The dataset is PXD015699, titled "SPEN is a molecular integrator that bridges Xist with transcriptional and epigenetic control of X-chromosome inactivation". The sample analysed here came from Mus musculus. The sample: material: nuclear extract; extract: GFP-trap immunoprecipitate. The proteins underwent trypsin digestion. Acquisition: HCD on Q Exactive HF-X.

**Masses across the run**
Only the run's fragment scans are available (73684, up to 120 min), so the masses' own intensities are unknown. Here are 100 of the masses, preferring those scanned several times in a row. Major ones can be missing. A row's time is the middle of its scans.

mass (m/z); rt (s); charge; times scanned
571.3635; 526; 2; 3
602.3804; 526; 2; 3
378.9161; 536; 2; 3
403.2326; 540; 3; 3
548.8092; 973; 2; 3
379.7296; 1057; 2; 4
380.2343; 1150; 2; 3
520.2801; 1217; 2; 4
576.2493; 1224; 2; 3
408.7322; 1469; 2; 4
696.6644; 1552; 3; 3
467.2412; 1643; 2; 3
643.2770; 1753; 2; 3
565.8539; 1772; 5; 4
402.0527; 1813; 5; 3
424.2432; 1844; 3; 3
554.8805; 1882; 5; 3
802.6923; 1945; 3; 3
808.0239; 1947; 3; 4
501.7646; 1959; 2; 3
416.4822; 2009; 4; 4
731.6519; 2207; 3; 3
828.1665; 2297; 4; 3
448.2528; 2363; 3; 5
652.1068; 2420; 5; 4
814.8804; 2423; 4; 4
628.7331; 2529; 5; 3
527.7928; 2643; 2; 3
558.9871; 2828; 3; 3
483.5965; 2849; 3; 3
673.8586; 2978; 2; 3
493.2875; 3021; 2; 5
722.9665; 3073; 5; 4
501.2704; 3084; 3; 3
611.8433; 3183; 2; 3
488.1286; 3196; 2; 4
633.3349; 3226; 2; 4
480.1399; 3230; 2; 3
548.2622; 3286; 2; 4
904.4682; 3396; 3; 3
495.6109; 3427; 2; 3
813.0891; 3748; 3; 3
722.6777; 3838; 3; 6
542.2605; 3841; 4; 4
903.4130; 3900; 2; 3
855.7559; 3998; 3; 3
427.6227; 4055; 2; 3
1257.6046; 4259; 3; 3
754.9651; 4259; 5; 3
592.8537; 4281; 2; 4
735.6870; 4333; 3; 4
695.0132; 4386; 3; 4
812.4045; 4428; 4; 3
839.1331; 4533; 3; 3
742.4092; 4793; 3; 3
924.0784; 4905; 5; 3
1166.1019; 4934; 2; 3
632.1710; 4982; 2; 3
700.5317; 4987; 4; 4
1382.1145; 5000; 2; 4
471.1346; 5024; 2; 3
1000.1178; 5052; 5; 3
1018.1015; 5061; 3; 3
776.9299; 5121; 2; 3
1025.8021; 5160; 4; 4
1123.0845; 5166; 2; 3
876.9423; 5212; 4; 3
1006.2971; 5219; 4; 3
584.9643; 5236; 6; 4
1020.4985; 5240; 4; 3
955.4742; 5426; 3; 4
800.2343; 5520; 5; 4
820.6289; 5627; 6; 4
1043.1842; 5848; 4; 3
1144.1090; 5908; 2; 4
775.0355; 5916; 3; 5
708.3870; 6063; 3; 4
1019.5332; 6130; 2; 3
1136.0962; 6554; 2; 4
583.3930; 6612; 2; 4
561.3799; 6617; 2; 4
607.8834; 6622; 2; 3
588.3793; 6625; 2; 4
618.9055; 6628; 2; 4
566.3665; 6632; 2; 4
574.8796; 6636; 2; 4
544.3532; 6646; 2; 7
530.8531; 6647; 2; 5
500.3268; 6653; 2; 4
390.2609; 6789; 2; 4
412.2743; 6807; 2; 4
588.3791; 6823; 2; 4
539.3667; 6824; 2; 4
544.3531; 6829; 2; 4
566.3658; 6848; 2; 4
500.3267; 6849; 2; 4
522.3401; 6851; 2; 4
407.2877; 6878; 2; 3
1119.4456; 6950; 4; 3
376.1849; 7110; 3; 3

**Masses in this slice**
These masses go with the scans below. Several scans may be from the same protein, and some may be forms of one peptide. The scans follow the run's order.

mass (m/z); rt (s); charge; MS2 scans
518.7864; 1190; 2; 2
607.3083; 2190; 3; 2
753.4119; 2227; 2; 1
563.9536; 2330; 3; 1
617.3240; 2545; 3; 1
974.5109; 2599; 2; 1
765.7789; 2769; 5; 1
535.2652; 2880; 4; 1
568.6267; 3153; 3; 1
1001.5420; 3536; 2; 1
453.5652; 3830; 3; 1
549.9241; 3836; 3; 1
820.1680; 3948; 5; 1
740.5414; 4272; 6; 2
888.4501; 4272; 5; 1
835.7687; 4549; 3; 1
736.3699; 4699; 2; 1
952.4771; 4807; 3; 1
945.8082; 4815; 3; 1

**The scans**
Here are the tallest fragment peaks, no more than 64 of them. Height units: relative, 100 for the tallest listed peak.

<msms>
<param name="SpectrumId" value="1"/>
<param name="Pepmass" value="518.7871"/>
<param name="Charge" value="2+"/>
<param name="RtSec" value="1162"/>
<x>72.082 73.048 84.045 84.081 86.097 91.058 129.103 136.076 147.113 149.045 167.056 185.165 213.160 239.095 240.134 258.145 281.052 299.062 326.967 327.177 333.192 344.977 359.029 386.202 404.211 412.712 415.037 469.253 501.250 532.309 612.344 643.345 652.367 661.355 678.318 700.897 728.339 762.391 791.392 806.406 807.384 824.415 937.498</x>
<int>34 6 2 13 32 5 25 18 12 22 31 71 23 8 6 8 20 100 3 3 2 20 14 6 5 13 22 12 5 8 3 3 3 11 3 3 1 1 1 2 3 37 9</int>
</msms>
Interpretation: VLYEKEQK
Confidence: 0.99
Fragment ions:
ion	m/z
y1	147.113
y3	404.211
y4	532.309
y5	661.355
y6	824.415
y6²⁺	412.712
y7	937.498
y7²⁺	469.253
b2	213.160
y1-H2O	129.103
y2-NH3	258.145
y3-H2O	386.202
y5-H2O	643.345
y6-H2O	806.406
y6-NH3	807.384
a2	185.165
immonium V	72.082
immonium E-H2O	84.045
immonium K-NH3	84.081
immonium L/I	86.097
immonium Y	136.076

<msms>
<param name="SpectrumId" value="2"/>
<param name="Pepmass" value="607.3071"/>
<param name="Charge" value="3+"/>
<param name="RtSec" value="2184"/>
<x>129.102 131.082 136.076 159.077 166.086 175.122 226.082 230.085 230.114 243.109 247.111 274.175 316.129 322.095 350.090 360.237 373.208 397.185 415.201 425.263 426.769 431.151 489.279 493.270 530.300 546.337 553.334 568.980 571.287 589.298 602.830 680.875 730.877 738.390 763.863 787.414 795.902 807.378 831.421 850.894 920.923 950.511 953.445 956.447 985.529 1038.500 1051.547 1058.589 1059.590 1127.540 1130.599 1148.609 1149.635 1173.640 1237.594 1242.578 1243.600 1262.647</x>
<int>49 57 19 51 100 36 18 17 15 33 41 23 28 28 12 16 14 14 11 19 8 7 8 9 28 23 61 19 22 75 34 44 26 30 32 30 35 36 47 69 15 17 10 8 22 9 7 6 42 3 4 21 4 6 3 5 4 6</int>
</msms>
Interpretation: SAADDGVSPLRGGPDIHR
Confidence: 0.90
Fragment ions:
ion	m/z
y1	175.122
y3	425.263
y11²⁺	602.830
y13²⁺	680.875
y14²⁺	738.390
y15²⁺	795.902
y16²⁺	831.421
b2	159.077
b3	230.114
a2	131.082
Looks chimeric with: NQVAM[Oxidation]NPTNTVFDAKR (3+, m/z 607.97): b2 243.109, y4 489.279, y8 950.511, y9 1051.547, y10 1148.609, y11 1262.647

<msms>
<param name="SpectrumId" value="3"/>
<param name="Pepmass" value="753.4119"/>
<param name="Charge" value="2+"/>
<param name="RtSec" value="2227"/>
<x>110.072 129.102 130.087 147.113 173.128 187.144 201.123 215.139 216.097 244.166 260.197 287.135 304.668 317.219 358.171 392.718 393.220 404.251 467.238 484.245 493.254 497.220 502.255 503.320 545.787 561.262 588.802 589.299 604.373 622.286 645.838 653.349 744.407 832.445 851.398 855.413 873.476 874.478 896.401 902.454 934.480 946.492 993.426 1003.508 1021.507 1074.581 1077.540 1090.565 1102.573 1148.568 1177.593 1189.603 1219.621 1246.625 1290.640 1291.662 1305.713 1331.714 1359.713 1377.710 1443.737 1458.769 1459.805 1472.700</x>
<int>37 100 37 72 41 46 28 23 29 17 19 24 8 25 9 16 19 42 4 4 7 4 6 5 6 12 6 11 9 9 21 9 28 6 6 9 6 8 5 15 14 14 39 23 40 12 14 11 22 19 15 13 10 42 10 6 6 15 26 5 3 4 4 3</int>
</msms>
Interpretation: TVSLRSEETVSGLK
Confidence: 0.99
Fragment ions:
ion	m/z
y1	147.113
y2	260.197
y3	317.219
y4	404.251
y5	503.320
y6	604.373
y12	1305.713
y12²⁺	653.349
b2	201.123
b8	902.454
b9	1003.508
b9²⁺	502.255
b10	1102.573
b11	1189.603
b12	1246.625
b13	1359.713
y1-H2O	129.102
y1-NH3	130.087
b9-H2O²⁺	493.254
a2	173.128
a10	1074.581
a13	1331.714
precursor-H2O²⁺	744.407
Looks chimeric with: TNAAAMNMGRPFPK (2+, m/z 753.37): b2 216.097, y2 244.166, b3 287.135, b4 358.171, y7 832.445, y8 946.492, y9 1077.540, y10 1148.568, y12 1290.640

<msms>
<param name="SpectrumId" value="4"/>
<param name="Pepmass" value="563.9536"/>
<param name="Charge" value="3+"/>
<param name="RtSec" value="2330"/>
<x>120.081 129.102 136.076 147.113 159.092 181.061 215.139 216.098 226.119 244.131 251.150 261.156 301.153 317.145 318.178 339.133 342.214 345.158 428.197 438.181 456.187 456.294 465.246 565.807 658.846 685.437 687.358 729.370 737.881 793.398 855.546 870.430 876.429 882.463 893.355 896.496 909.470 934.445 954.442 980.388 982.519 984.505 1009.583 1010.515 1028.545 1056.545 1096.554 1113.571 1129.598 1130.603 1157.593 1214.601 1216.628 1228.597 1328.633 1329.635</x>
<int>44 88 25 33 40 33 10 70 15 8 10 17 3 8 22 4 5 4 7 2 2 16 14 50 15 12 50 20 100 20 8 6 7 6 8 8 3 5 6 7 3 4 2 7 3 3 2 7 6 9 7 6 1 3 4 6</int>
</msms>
Interpretation: SQTGWPR[Methyl]GVNQFGNK
Confidence: 0.75
Fragment ions:
ion	m/z
y1	147.113
y2	261.156
y3	318.178
y4	465.246
y10	1130.603
y10²⁺	565.807
y11²⁺	658.846
y12²⁺	687.358
y13²⁺	737.881
b2	216.098
b3	317.145
y1-H2O	129.102
y2-NH3	244.131
y3-NH3	301.153
y10-NH3	1113.571
y13-NH3²⁺	729.370
y14-NH3²⁺	793.398
int(TGW)	345.158
immonium F	120.081
immonium W	159.092

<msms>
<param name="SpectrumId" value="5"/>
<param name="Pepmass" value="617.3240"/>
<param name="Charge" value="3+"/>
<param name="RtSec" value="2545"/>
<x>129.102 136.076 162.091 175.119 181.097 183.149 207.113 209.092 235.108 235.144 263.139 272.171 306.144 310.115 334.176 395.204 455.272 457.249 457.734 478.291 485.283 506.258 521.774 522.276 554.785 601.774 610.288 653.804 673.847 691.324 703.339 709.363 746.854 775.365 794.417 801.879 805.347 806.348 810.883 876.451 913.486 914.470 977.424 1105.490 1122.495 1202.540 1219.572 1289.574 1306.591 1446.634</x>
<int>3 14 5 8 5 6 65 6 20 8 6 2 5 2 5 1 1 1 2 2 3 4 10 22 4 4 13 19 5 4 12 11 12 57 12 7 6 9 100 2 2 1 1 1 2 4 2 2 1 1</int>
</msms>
Interpretation: VYAVATSTNTPCTRIPR
Confidence: 0.90
Fragment ions:
ion	m/z
y1	175.119
y2	272.171
y12²⁺	673.847
y13²⁺	709.363
y15²⁺	794.417
b2	263.139
b3	334.176
a2	235.144
immonium Y	136.076

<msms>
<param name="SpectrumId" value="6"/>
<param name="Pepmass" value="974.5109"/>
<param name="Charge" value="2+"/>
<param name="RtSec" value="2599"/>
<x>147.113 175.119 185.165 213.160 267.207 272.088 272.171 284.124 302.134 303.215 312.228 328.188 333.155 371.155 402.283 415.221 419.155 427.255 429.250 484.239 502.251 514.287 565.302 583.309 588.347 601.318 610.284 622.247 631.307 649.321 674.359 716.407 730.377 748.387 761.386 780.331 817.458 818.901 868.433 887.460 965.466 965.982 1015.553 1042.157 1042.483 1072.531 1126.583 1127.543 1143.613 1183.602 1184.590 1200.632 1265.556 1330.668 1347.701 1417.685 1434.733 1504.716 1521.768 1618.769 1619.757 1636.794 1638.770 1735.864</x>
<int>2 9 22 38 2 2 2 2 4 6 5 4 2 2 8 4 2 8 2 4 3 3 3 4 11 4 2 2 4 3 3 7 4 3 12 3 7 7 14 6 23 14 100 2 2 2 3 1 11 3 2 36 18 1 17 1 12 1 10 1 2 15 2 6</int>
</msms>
Interpretation: VLVDSSFGQPTTQGEVRK
Confidence: 0.99
Fragment ions:
ion	m/z
y1	147.113
y2	303.215
y3	402.283
y5	588.347
y6	716.407
y7	817.458
y9	1015.553
y10	1143.613
y11	1200.632
y12	1347.701
y12²⁺	674.359
y13	1434.733
y14	1521.768
y14²⁺	761.386
y15	1636.794
y15²⁺	818.901
y16	1735.864
y16²⁺	868.433
b2	213.160
b3	312.228
b4	427.255
b5	514.287
b6	601.318
b7	748.387
b14	1417.685
y10-NH3	1126.583
y11-NH3	1183.602
y12-NH3	1330.668
y15-H2O	1618.769
y15-NH3	1619.757
b6-H2O	583.309
b7-H2O	730.377
a2	185.165
int(VDS-H2O)	284.124
int(VDS)	302.134
int(LVD)	328.188
int(FGQ)	333.155
int(LVDS)	415.221

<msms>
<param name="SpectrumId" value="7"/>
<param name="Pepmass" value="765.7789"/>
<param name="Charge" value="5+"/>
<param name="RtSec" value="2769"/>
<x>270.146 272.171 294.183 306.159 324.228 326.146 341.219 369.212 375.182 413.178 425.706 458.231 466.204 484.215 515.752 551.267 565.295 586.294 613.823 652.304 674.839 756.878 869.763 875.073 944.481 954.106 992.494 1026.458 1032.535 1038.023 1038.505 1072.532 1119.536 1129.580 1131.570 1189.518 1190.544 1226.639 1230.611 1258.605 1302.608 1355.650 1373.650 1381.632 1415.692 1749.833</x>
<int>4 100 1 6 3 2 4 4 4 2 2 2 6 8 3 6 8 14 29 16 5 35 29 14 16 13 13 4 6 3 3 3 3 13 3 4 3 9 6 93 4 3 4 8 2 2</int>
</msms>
Interpretation: STHSAPAPTPTAVPEATRSPSFPACHPPPAGASSSVAASK
Confidence: 0.90
Fragment ions:
ion	m/z
y12	1032.535
y13	1129.580
y13²⁺	565.295
y14	1226.639
y14²⁺	613.823
y27³⁺	869.763
y31³⁺	992.494
b3	326.146
b4	413.178
b5	484.215
b7	652.304
b8²⁺	375.182
b9²⁺	425.706
b12	1119.536
b5-H2O	466.204
b11-H2O²⁺	515.752
b12-H2O²⁺	551.267
int(APT)	270.146
int(PTAV)	369.212

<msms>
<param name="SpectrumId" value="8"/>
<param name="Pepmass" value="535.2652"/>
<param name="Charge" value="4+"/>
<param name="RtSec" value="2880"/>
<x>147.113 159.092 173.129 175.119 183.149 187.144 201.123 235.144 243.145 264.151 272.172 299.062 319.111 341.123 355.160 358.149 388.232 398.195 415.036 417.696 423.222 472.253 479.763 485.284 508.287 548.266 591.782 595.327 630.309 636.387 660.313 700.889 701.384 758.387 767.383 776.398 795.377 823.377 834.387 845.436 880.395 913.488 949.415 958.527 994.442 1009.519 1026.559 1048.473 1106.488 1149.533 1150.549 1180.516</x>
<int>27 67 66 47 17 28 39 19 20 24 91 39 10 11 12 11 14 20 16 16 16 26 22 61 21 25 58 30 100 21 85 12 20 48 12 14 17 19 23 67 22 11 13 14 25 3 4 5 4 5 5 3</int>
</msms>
Interpretation: SLRDMGYGNWISKPQEEK
Confidence: 0.99
Fragment ions:
ion	m/z
y1	147.113
y5	630.309
y7	845.436
y7²⁺	423.222
y8	958.527
y8²⁺	479.763
b2	201.123
b4	472.253
b6	660.313
b7	823.377
b8	880.395
b9	994.442
b10	1180.516
a2	173.129
a7	795.377
int(PQE)	355.160
int(GNW)	358.149
immonium W	159.092

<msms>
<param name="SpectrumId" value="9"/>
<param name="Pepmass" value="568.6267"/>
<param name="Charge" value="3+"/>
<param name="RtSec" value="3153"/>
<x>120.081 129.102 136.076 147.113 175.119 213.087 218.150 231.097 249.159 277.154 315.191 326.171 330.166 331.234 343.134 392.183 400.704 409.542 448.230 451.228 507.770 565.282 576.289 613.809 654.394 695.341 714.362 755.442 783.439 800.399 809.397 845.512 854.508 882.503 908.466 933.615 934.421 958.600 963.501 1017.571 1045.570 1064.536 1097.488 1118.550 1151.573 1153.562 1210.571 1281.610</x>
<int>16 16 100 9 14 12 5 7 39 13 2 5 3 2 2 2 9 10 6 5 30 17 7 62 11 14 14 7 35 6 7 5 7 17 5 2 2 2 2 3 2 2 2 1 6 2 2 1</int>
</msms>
Interpretation: YLYLSTMERSELAK
Confidence: 0.99
Fragment ions:
ion	m/z
y1	147.113
y2	218.150
y3	331.234
y8	963.501
y9	1064.536
y10	1151.573
y10²⁺	576.289
y12²⁺	714.362
b2	277.154
y1-H2O	129.102
a2	249.159
int(SEL)	330.166
immonium Y	136.076
Looks chimeric with: LRAALEEVYPDLTPEENRR (4+, m/z 568.55): y1 175.119, b6 654.394, b7 783.439, y6 800.399, b8 882.503, b9 1045.570

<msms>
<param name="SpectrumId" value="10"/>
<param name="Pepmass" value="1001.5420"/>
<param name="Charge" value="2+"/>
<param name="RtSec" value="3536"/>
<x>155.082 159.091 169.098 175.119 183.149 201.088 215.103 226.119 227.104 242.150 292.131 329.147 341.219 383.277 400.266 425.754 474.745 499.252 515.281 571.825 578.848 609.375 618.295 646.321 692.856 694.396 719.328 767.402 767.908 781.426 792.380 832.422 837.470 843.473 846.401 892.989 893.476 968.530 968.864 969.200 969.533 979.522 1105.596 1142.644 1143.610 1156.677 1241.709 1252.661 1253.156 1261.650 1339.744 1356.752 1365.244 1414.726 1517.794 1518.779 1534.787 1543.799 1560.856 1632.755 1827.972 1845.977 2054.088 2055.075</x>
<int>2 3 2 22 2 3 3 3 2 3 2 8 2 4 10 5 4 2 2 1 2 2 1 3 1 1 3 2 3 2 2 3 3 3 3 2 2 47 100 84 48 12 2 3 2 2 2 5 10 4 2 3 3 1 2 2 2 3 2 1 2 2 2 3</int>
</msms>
Interpretation: AEQLGFAEVTPVTGASLRR
Confidence: 0.90
Fragment ions:
ion	m/z
y1	175.119
y11	1156.677
y11²⁺	578.848
y13	1356.752
y15	1560.856
y16²⁺	837.470
b2	201.088
b3	329.147
b5	499.252
b6	646.321
b8	846.401
b18	1827.972
y13-NH3	1339.744
y17-NH3²⁺	892.989

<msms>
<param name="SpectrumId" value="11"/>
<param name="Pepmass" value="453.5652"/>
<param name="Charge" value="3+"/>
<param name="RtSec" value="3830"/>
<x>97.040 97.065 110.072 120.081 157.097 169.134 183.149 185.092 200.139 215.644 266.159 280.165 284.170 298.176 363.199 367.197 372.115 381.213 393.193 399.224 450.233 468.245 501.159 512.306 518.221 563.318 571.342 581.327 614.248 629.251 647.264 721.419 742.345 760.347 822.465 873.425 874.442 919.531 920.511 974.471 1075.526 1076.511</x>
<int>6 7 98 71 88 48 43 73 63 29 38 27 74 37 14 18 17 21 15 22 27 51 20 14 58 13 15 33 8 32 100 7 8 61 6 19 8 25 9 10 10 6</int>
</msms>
Interpretation: SPVTTLLECMHK
Confidence: 0.99
Fragment ions:
ion	m/z
y2	284.170
y4	518.221
y5	647.264
y6	760.347
y7	873.425
y8	974.471
b2	185.092
b10	1075.526
y2-H2O	266.159
y5-H2O	629.251
y6-H2O	742.345
b4-H2O	367.197
b5-H2O	468.245
b6-H2O	581.327
a2	157.097
int(PVT-H2O)	280.165
int(PVT)	298.176
int(CMH)	372.115
int(PVTT)	399.224
int(ECMH)	501.159
int(PVTTL)	512.306
immonium H	110.072

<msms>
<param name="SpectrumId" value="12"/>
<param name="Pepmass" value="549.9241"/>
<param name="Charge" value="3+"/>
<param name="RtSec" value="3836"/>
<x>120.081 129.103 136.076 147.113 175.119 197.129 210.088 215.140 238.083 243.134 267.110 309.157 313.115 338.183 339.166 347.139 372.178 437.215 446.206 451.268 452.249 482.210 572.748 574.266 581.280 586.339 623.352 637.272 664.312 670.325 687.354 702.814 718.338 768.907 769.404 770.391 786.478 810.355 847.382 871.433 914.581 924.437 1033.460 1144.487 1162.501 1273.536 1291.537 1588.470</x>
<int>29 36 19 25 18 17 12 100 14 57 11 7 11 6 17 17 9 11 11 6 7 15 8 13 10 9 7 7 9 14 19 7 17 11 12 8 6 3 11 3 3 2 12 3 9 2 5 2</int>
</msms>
Interpretation: IELEEWEHVTCMK with an M+1 precursor
Confidence: 0.99
Fragment ions:
ion	m/z
y1	147.113
y4	482.210
y5	581.280
y6	718.338
y7	847.382
y8	1033.460
y9	1162.501
y10	1291.537
y11²⁺	702.814
b2	243.134
y1-H2O	129.103
y9-H2O	1144.487
y9-H2O²⁺	572.748
y10-H2O	1273.536
y10-H2O²⁺	637.272
a2	215.140
int(EH)	267.110
int(HVT)	338.183
int(ELE)	372.178

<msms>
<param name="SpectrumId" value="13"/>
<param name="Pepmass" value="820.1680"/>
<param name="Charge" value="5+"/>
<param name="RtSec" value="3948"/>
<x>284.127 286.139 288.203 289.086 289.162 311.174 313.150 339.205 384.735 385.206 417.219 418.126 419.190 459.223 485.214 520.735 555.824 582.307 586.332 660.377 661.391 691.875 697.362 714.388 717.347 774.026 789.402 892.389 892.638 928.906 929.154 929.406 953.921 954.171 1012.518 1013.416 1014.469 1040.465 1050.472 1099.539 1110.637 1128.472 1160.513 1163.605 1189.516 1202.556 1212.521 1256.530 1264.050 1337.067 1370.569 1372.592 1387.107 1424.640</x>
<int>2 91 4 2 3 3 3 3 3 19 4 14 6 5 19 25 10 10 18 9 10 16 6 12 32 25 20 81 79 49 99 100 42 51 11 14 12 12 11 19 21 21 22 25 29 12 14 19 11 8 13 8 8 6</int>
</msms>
Interpretation: DGIVFSTDDYFHHQDGYRYNVNQLGDAHDWNQNR
Confidence: 0.90
Fragment ions:
ion	m/z
y2	289.162
y3	417.219
y5	717.347
y7²⁺	485.214
y8	1040.465
y8²⁺	520.735
y10	1212.521
y19³⁺	774.026
b3	286.139
b4	385.206
b30³⁺	1189.516
b21-H2O²⁺	1256.530

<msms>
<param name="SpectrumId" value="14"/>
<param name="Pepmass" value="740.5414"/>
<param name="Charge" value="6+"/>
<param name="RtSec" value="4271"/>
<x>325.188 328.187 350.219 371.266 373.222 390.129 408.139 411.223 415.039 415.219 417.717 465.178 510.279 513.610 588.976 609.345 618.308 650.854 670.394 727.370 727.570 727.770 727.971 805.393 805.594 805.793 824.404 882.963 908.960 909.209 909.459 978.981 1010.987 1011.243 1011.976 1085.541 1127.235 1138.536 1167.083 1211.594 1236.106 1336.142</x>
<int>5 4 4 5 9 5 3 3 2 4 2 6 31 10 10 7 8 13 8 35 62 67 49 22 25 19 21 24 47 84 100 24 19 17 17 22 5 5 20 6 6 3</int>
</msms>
Interpretation: LSVVEYDPGTHDLKTLSLHYFEEPELRDGFVQNVHTPR
Confidence: 0.60
Fragment ions:
ion	m/z
y3	373.222
y4	510.279
y5	609.345
y13³⁺	513.610
y15²⁺	882.963
y15³⁺	588.976
y18²⁺	1085.541
y19²⁺	1167.083
y31³⁺	1211.594
y7-NH3²⁺	417.717

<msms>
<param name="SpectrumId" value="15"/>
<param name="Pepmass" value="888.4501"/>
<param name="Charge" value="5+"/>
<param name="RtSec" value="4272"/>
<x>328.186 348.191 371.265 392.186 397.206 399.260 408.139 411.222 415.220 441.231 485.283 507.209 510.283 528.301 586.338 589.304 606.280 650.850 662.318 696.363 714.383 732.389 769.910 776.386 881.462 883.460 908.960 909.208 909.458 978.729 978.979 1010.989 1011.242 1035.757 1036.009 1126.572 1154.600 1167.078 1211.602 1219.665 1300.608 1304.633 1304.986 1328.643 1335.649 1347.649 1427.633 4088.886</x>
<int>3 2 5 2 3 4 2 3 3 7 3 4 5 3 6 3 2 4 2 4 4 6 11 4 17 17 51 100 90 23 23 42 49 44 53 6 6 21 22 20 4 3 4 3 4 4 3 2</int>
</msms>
Interpretation: LSVVEYDPGTHDLKTLSLHYFEEPELRDGFVQNVHTPR
Confidence: 0.60
Fragment ions:
ion	m/z
y4	510.283
y10	1154.600
y13²⁺	769.910
y19²⁺	1167.078
y22²⁺	1335.649
y28³⁺	1126.572
y31³⁺	1211.602
b4	399.260
b5	528.301
b23-H2O²⁺	1328.643
a4	371.265

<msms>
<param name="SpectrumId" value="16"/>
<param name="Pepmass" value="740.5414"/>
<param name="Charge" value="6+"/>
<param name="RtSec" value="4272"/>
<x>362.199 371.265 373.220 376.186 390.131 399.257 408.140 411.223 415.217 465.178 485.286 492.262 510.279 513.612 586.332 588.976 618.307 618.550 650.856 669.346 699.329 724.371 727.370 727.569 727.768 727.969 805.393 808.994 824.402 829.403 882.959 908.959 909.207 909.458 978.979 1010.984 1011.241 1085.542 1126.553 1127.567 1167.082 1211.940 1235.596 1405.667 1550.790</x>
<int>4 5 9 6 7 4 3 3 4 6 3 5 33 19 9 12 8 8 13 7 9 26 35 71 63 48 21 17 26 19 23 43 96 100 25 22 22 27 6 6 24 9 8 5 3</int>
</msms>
Interpretation: LSVVEYDPGTHDLKTLSLHYFEEPELRDGFVQNVHTPR
Confidence: 0.90
Fragment ions:
ion	m/z
y3	373.220
y4	510.279
y6²⁺	362.199
y13³⁺	513.612
y15²⁺	882.959
y15³⁺	588.976
y18²⁺	1085.542
y19²⁺	1167.082
y20²⁺	1235.596
b4	399.257
y4-H2O	492.262
a4	371.265

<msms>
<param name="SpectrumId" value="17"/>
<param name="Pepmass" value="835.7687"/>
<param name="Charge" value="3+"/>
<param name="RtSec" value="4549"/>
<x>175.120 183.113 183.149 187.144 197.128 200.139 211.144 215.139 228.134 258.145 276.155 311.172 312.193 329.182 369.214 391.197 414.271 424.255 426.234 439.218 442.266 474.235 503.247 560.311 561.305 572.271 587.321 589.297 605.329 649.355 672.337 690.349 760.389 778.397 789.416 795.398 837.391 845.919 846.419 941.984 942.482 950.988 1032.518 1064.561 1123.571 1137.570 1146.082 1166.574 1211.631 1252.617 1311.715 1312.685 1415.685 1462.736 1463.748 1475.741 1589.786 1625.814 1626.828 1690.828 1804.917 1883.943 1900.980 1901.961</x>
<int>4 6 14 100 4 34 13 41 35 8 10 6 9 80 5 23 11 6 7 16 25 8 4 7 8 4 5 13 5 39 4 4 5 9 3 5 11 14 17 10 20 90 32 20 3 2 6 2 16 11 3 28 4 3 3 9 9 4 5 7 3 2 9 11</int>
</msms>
Interpretation: TINLYPLTNYTFGTKEPLYEK
Confidence: 0.99
Fragment ions:
ion	m/z
y2	276.155
y3	439.218
y5	649.355
y6	778.397
y9	1064.561
y10	1211.631
y11	1312.685
y12	1475.741
y13	1589.786
y13²⁺	795.398
y14	1690.828
y14²⁺	845.919
y16	1900.980
y16²⁺	950.988
y17²⁺	1032.518
y19²⁺	1146.082
b2	215.139
b3	329.182
b4	442.266
b5	605.329
y2-H2O	258.145
y6-H2O	760.389
y16-NH3	1883.943
y16-H2O²⁺	941.984
y16-NH3²⁺	942.482
y19-NH3²⁺	1137.570
b2-H2O	197.128
b3-H2O	311.172
b4-H2O	424.255
b5-H2O	587.321
a2	187.144
a4	414.271
int(PL-CO)	183.149
int(IN-CO)	200.139
int(PL)	211.144
int(IN)	228.134
int(PLT)	312.193
int(NLY)	391.197
int(PLTN)	426.234
int(EPLY)	503.247
int(PLTNY)	589.297
int(PLTNYT)	690.349
y14²⁺+i	846.419

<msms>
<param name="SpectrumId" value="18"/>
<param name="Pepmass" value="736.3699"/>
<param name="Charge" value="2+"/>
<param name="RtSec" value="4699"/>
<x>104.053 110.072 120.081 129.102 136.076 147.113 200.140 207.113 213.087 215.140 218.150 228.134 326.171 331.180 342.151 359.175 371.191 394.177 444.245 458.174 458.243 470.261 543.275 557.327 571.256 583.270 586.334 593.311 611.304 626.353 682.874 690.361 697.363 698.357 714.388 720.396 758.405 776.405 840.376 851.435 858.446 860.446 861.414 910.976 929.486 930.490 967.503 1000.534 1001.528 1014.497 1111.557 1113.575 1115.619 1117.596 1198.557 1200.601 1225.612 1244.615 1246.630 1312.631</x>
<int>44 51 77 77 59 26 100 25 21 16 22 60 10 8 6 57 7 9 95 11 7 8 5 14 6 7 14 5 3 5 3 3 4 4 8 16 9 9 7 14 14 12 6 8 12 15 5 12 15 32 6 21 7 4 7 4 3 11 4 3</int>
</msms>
Interpretation: NLMVYMYLPEAK
Confidence: 0.99
Fragment ions:
ion	m/z
y1	147.113
y2	218.150
y4	444.245
y5	557.327
y6	720.396
y7	851.435
y8	1014.497
y9	1113.575
y10	1244.615
b2	228.134
b3	359.175
b4	458.243
y1-H2O	129.102
b3-NH3	342.151
a2	200.140
a3	331.180
int(MVY)	394.177
int(YMY)	458.174
int(YMYL)	571.256
immonium M	104.053
immonium Y	136.076

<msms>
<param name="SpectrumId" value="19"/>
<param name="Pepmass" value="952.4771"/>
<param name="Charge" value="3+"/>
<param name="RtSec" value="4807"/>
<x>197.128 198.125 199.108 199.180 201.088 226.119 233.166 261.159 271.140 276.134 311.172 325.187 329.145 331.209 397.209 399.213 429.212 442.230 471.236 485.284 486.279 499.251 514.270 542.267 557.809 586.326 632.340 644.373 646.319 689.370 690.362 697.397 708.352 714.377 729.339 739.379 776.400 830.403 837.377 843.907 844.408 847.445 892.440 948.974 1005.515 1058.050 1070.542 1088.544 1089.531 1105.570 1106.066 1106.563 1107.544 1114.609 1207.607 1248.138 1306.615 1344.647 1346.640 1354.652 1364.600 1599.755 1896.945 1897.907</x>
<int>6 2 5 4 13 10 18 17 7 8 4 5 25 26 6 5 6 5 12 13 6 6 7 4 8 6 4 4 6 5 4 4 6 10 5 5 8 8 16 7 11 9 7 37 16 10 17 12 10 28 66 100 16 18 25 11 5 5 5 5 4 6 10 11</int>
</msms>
Interpretation: AEQLGFAELPLSGSTFHDQIAMLSHR
Confidence: 0.99
Fragment ions:
ion	m/z
y3	399.213
y6	714.377
y9	1070.542
y10	1207.607
y11	1354.652
y14	1599.755
y15²⁺	843.907
y17	1896.945
y17²⁺	948.974
y18²⁺	1005.515
y20²⁺	1105.570
b2	201.088
b3	329.145
b4	442.230
b5	499.251
b6	646.319
int(GFA)	276.134
y15²⁺+i	844.408
y20²⁺+i	1106.066
y20²⁺+2i	1106.563

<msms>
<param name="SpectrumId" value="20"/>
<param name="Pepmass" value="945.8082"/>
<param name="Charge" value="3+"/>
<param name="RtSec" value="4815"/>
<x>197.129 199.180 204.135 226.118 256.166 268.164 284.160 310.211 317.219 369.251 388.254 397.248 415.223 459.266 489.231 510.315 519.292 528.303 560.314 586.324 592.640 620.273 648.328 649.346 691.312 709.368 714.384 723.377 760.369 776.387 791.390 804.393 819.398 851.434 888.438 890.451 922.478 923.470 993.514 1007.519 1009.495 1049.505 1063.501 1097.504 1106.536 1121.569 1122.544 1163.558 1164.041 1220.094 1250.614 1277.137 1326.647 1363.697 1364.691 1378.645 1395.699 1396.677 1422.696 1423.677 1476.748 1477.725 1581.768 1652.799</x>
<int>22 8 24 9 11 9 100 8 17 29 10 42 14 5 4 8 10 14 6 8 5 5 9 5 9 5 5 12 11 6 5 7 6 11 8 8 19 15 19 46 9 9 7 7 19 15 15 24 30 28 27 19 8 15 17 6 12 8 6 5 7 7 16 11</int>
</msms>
Interpretation: SPVIIDNTNTQAWEMKPYVEMAIGK
Confidence: 0.99
Fragment ions:
ion	m/z
y2	204.135
y3	317.219
y4	388.254
y5	519.292
y6	648.328
y9	1007.519
y12	1395.699
y13	1581.768
y13²⁺	791.390
y14	1652.799
y20²⁺	1163.558
y21²⁺	1220.094
b3	284.160
b4	397.248
y19-NH3²⁺	1097.504
b13-H2O	1422.696
b13-NH3	1423.677
a3	256.166
a4	369.251
int(PV)	197.129
int(PVI)	310.211
int(PYVE)	489.231
int(PYVEM)	620.273
int(PYVEMA)	691.312

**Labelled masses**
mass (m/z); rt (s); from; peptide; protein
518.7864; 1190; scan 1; VLYEKEQK; Cpsf1
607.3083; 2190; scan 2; SAADDGVSPLRGGPDIHR; N4bp2l2
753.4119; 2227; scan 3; TVSLRSEETVSGLK; Cpsf1
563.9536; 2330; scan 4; SQTGWPR[Methyl]GVNQFGNK (uncertain); Nudt21, if the peptide is right
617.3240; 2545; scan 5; VYAVATSTNTPCTRIPR; Cpsf1
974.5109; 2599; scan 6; VLVDSSFGQPTTQGEVRK; Cpsf1
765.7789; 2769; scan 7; STHSAPAPTPTAVPEATRSPSFPACHPPPAGASSSVAASK; Adar
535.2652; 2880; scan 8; SLRDMGYGNWISKPQEEK; Adar
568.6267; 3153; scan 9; YLYLSTMERSELAK; Cpsf1
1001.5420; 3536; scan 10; AEQLGFAEVTPVTGASLRR; Adar
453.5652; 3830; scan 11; SPVTTLLECMHK; Adar
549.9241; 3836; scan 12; IELEEWEHVTCMK with an M+1 precursor; Cpsf1
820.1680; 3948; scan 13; DGIVFSTDDYFHHQDGYRYNVNQLGDAHDWNQNR; N4bp2l2
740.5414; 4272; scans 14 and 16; LSVVEYDPGTHDLKTLSLHYFEEPELRDGFVQNVHTPR; Cpsf1
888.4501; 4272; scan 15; LSVVEYDPGTHDLKTLSLHYFEEPELRDGFVQNVHTPR (uncertain); Cpsf1, if the peptide is right
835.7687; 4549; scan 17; TINLYPLTNYTFGTKEPLYEK; Nudt21
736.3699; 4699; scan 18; NLMVYMYLPEAK; Cpsf1
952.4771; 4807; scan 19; AEQLGFAELPLSGSTFHDQIAMLSHR; a variant or close relative of Adar
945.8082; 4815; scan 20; SPVIIDNTNTQAWEMKPYVEMAIGK; N4bp2l2

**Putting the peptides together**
- Scans 1, 3, 5, 6, 9, 12, 16 and 18: 8 peptides of Cleavage and polyadenylation specificity factor subunit 1 (Cpsf1, Q9EPU4). These scans cover residues 103-140, 815-832, 1031-1047, 1090-1116, 1160-1167, 1275-1286 and 1405-1418 of its 1441 residues. Scans 14 and 15 may belong here too.
- Scans 2, 13 and 20: 3 peptides of NEDD4-binding protein 2-like 2 (N4bp2l2, Q8JZS6). These scans cover residues 28-45, 420-453 and 463-487 of its 575 residues.
- Scans 7, 8, 10, 11 and 19: 5 peptides of Double-stranded RNA-specific adenosine deaminase (Adar, Q99MU3) or of its close relatives.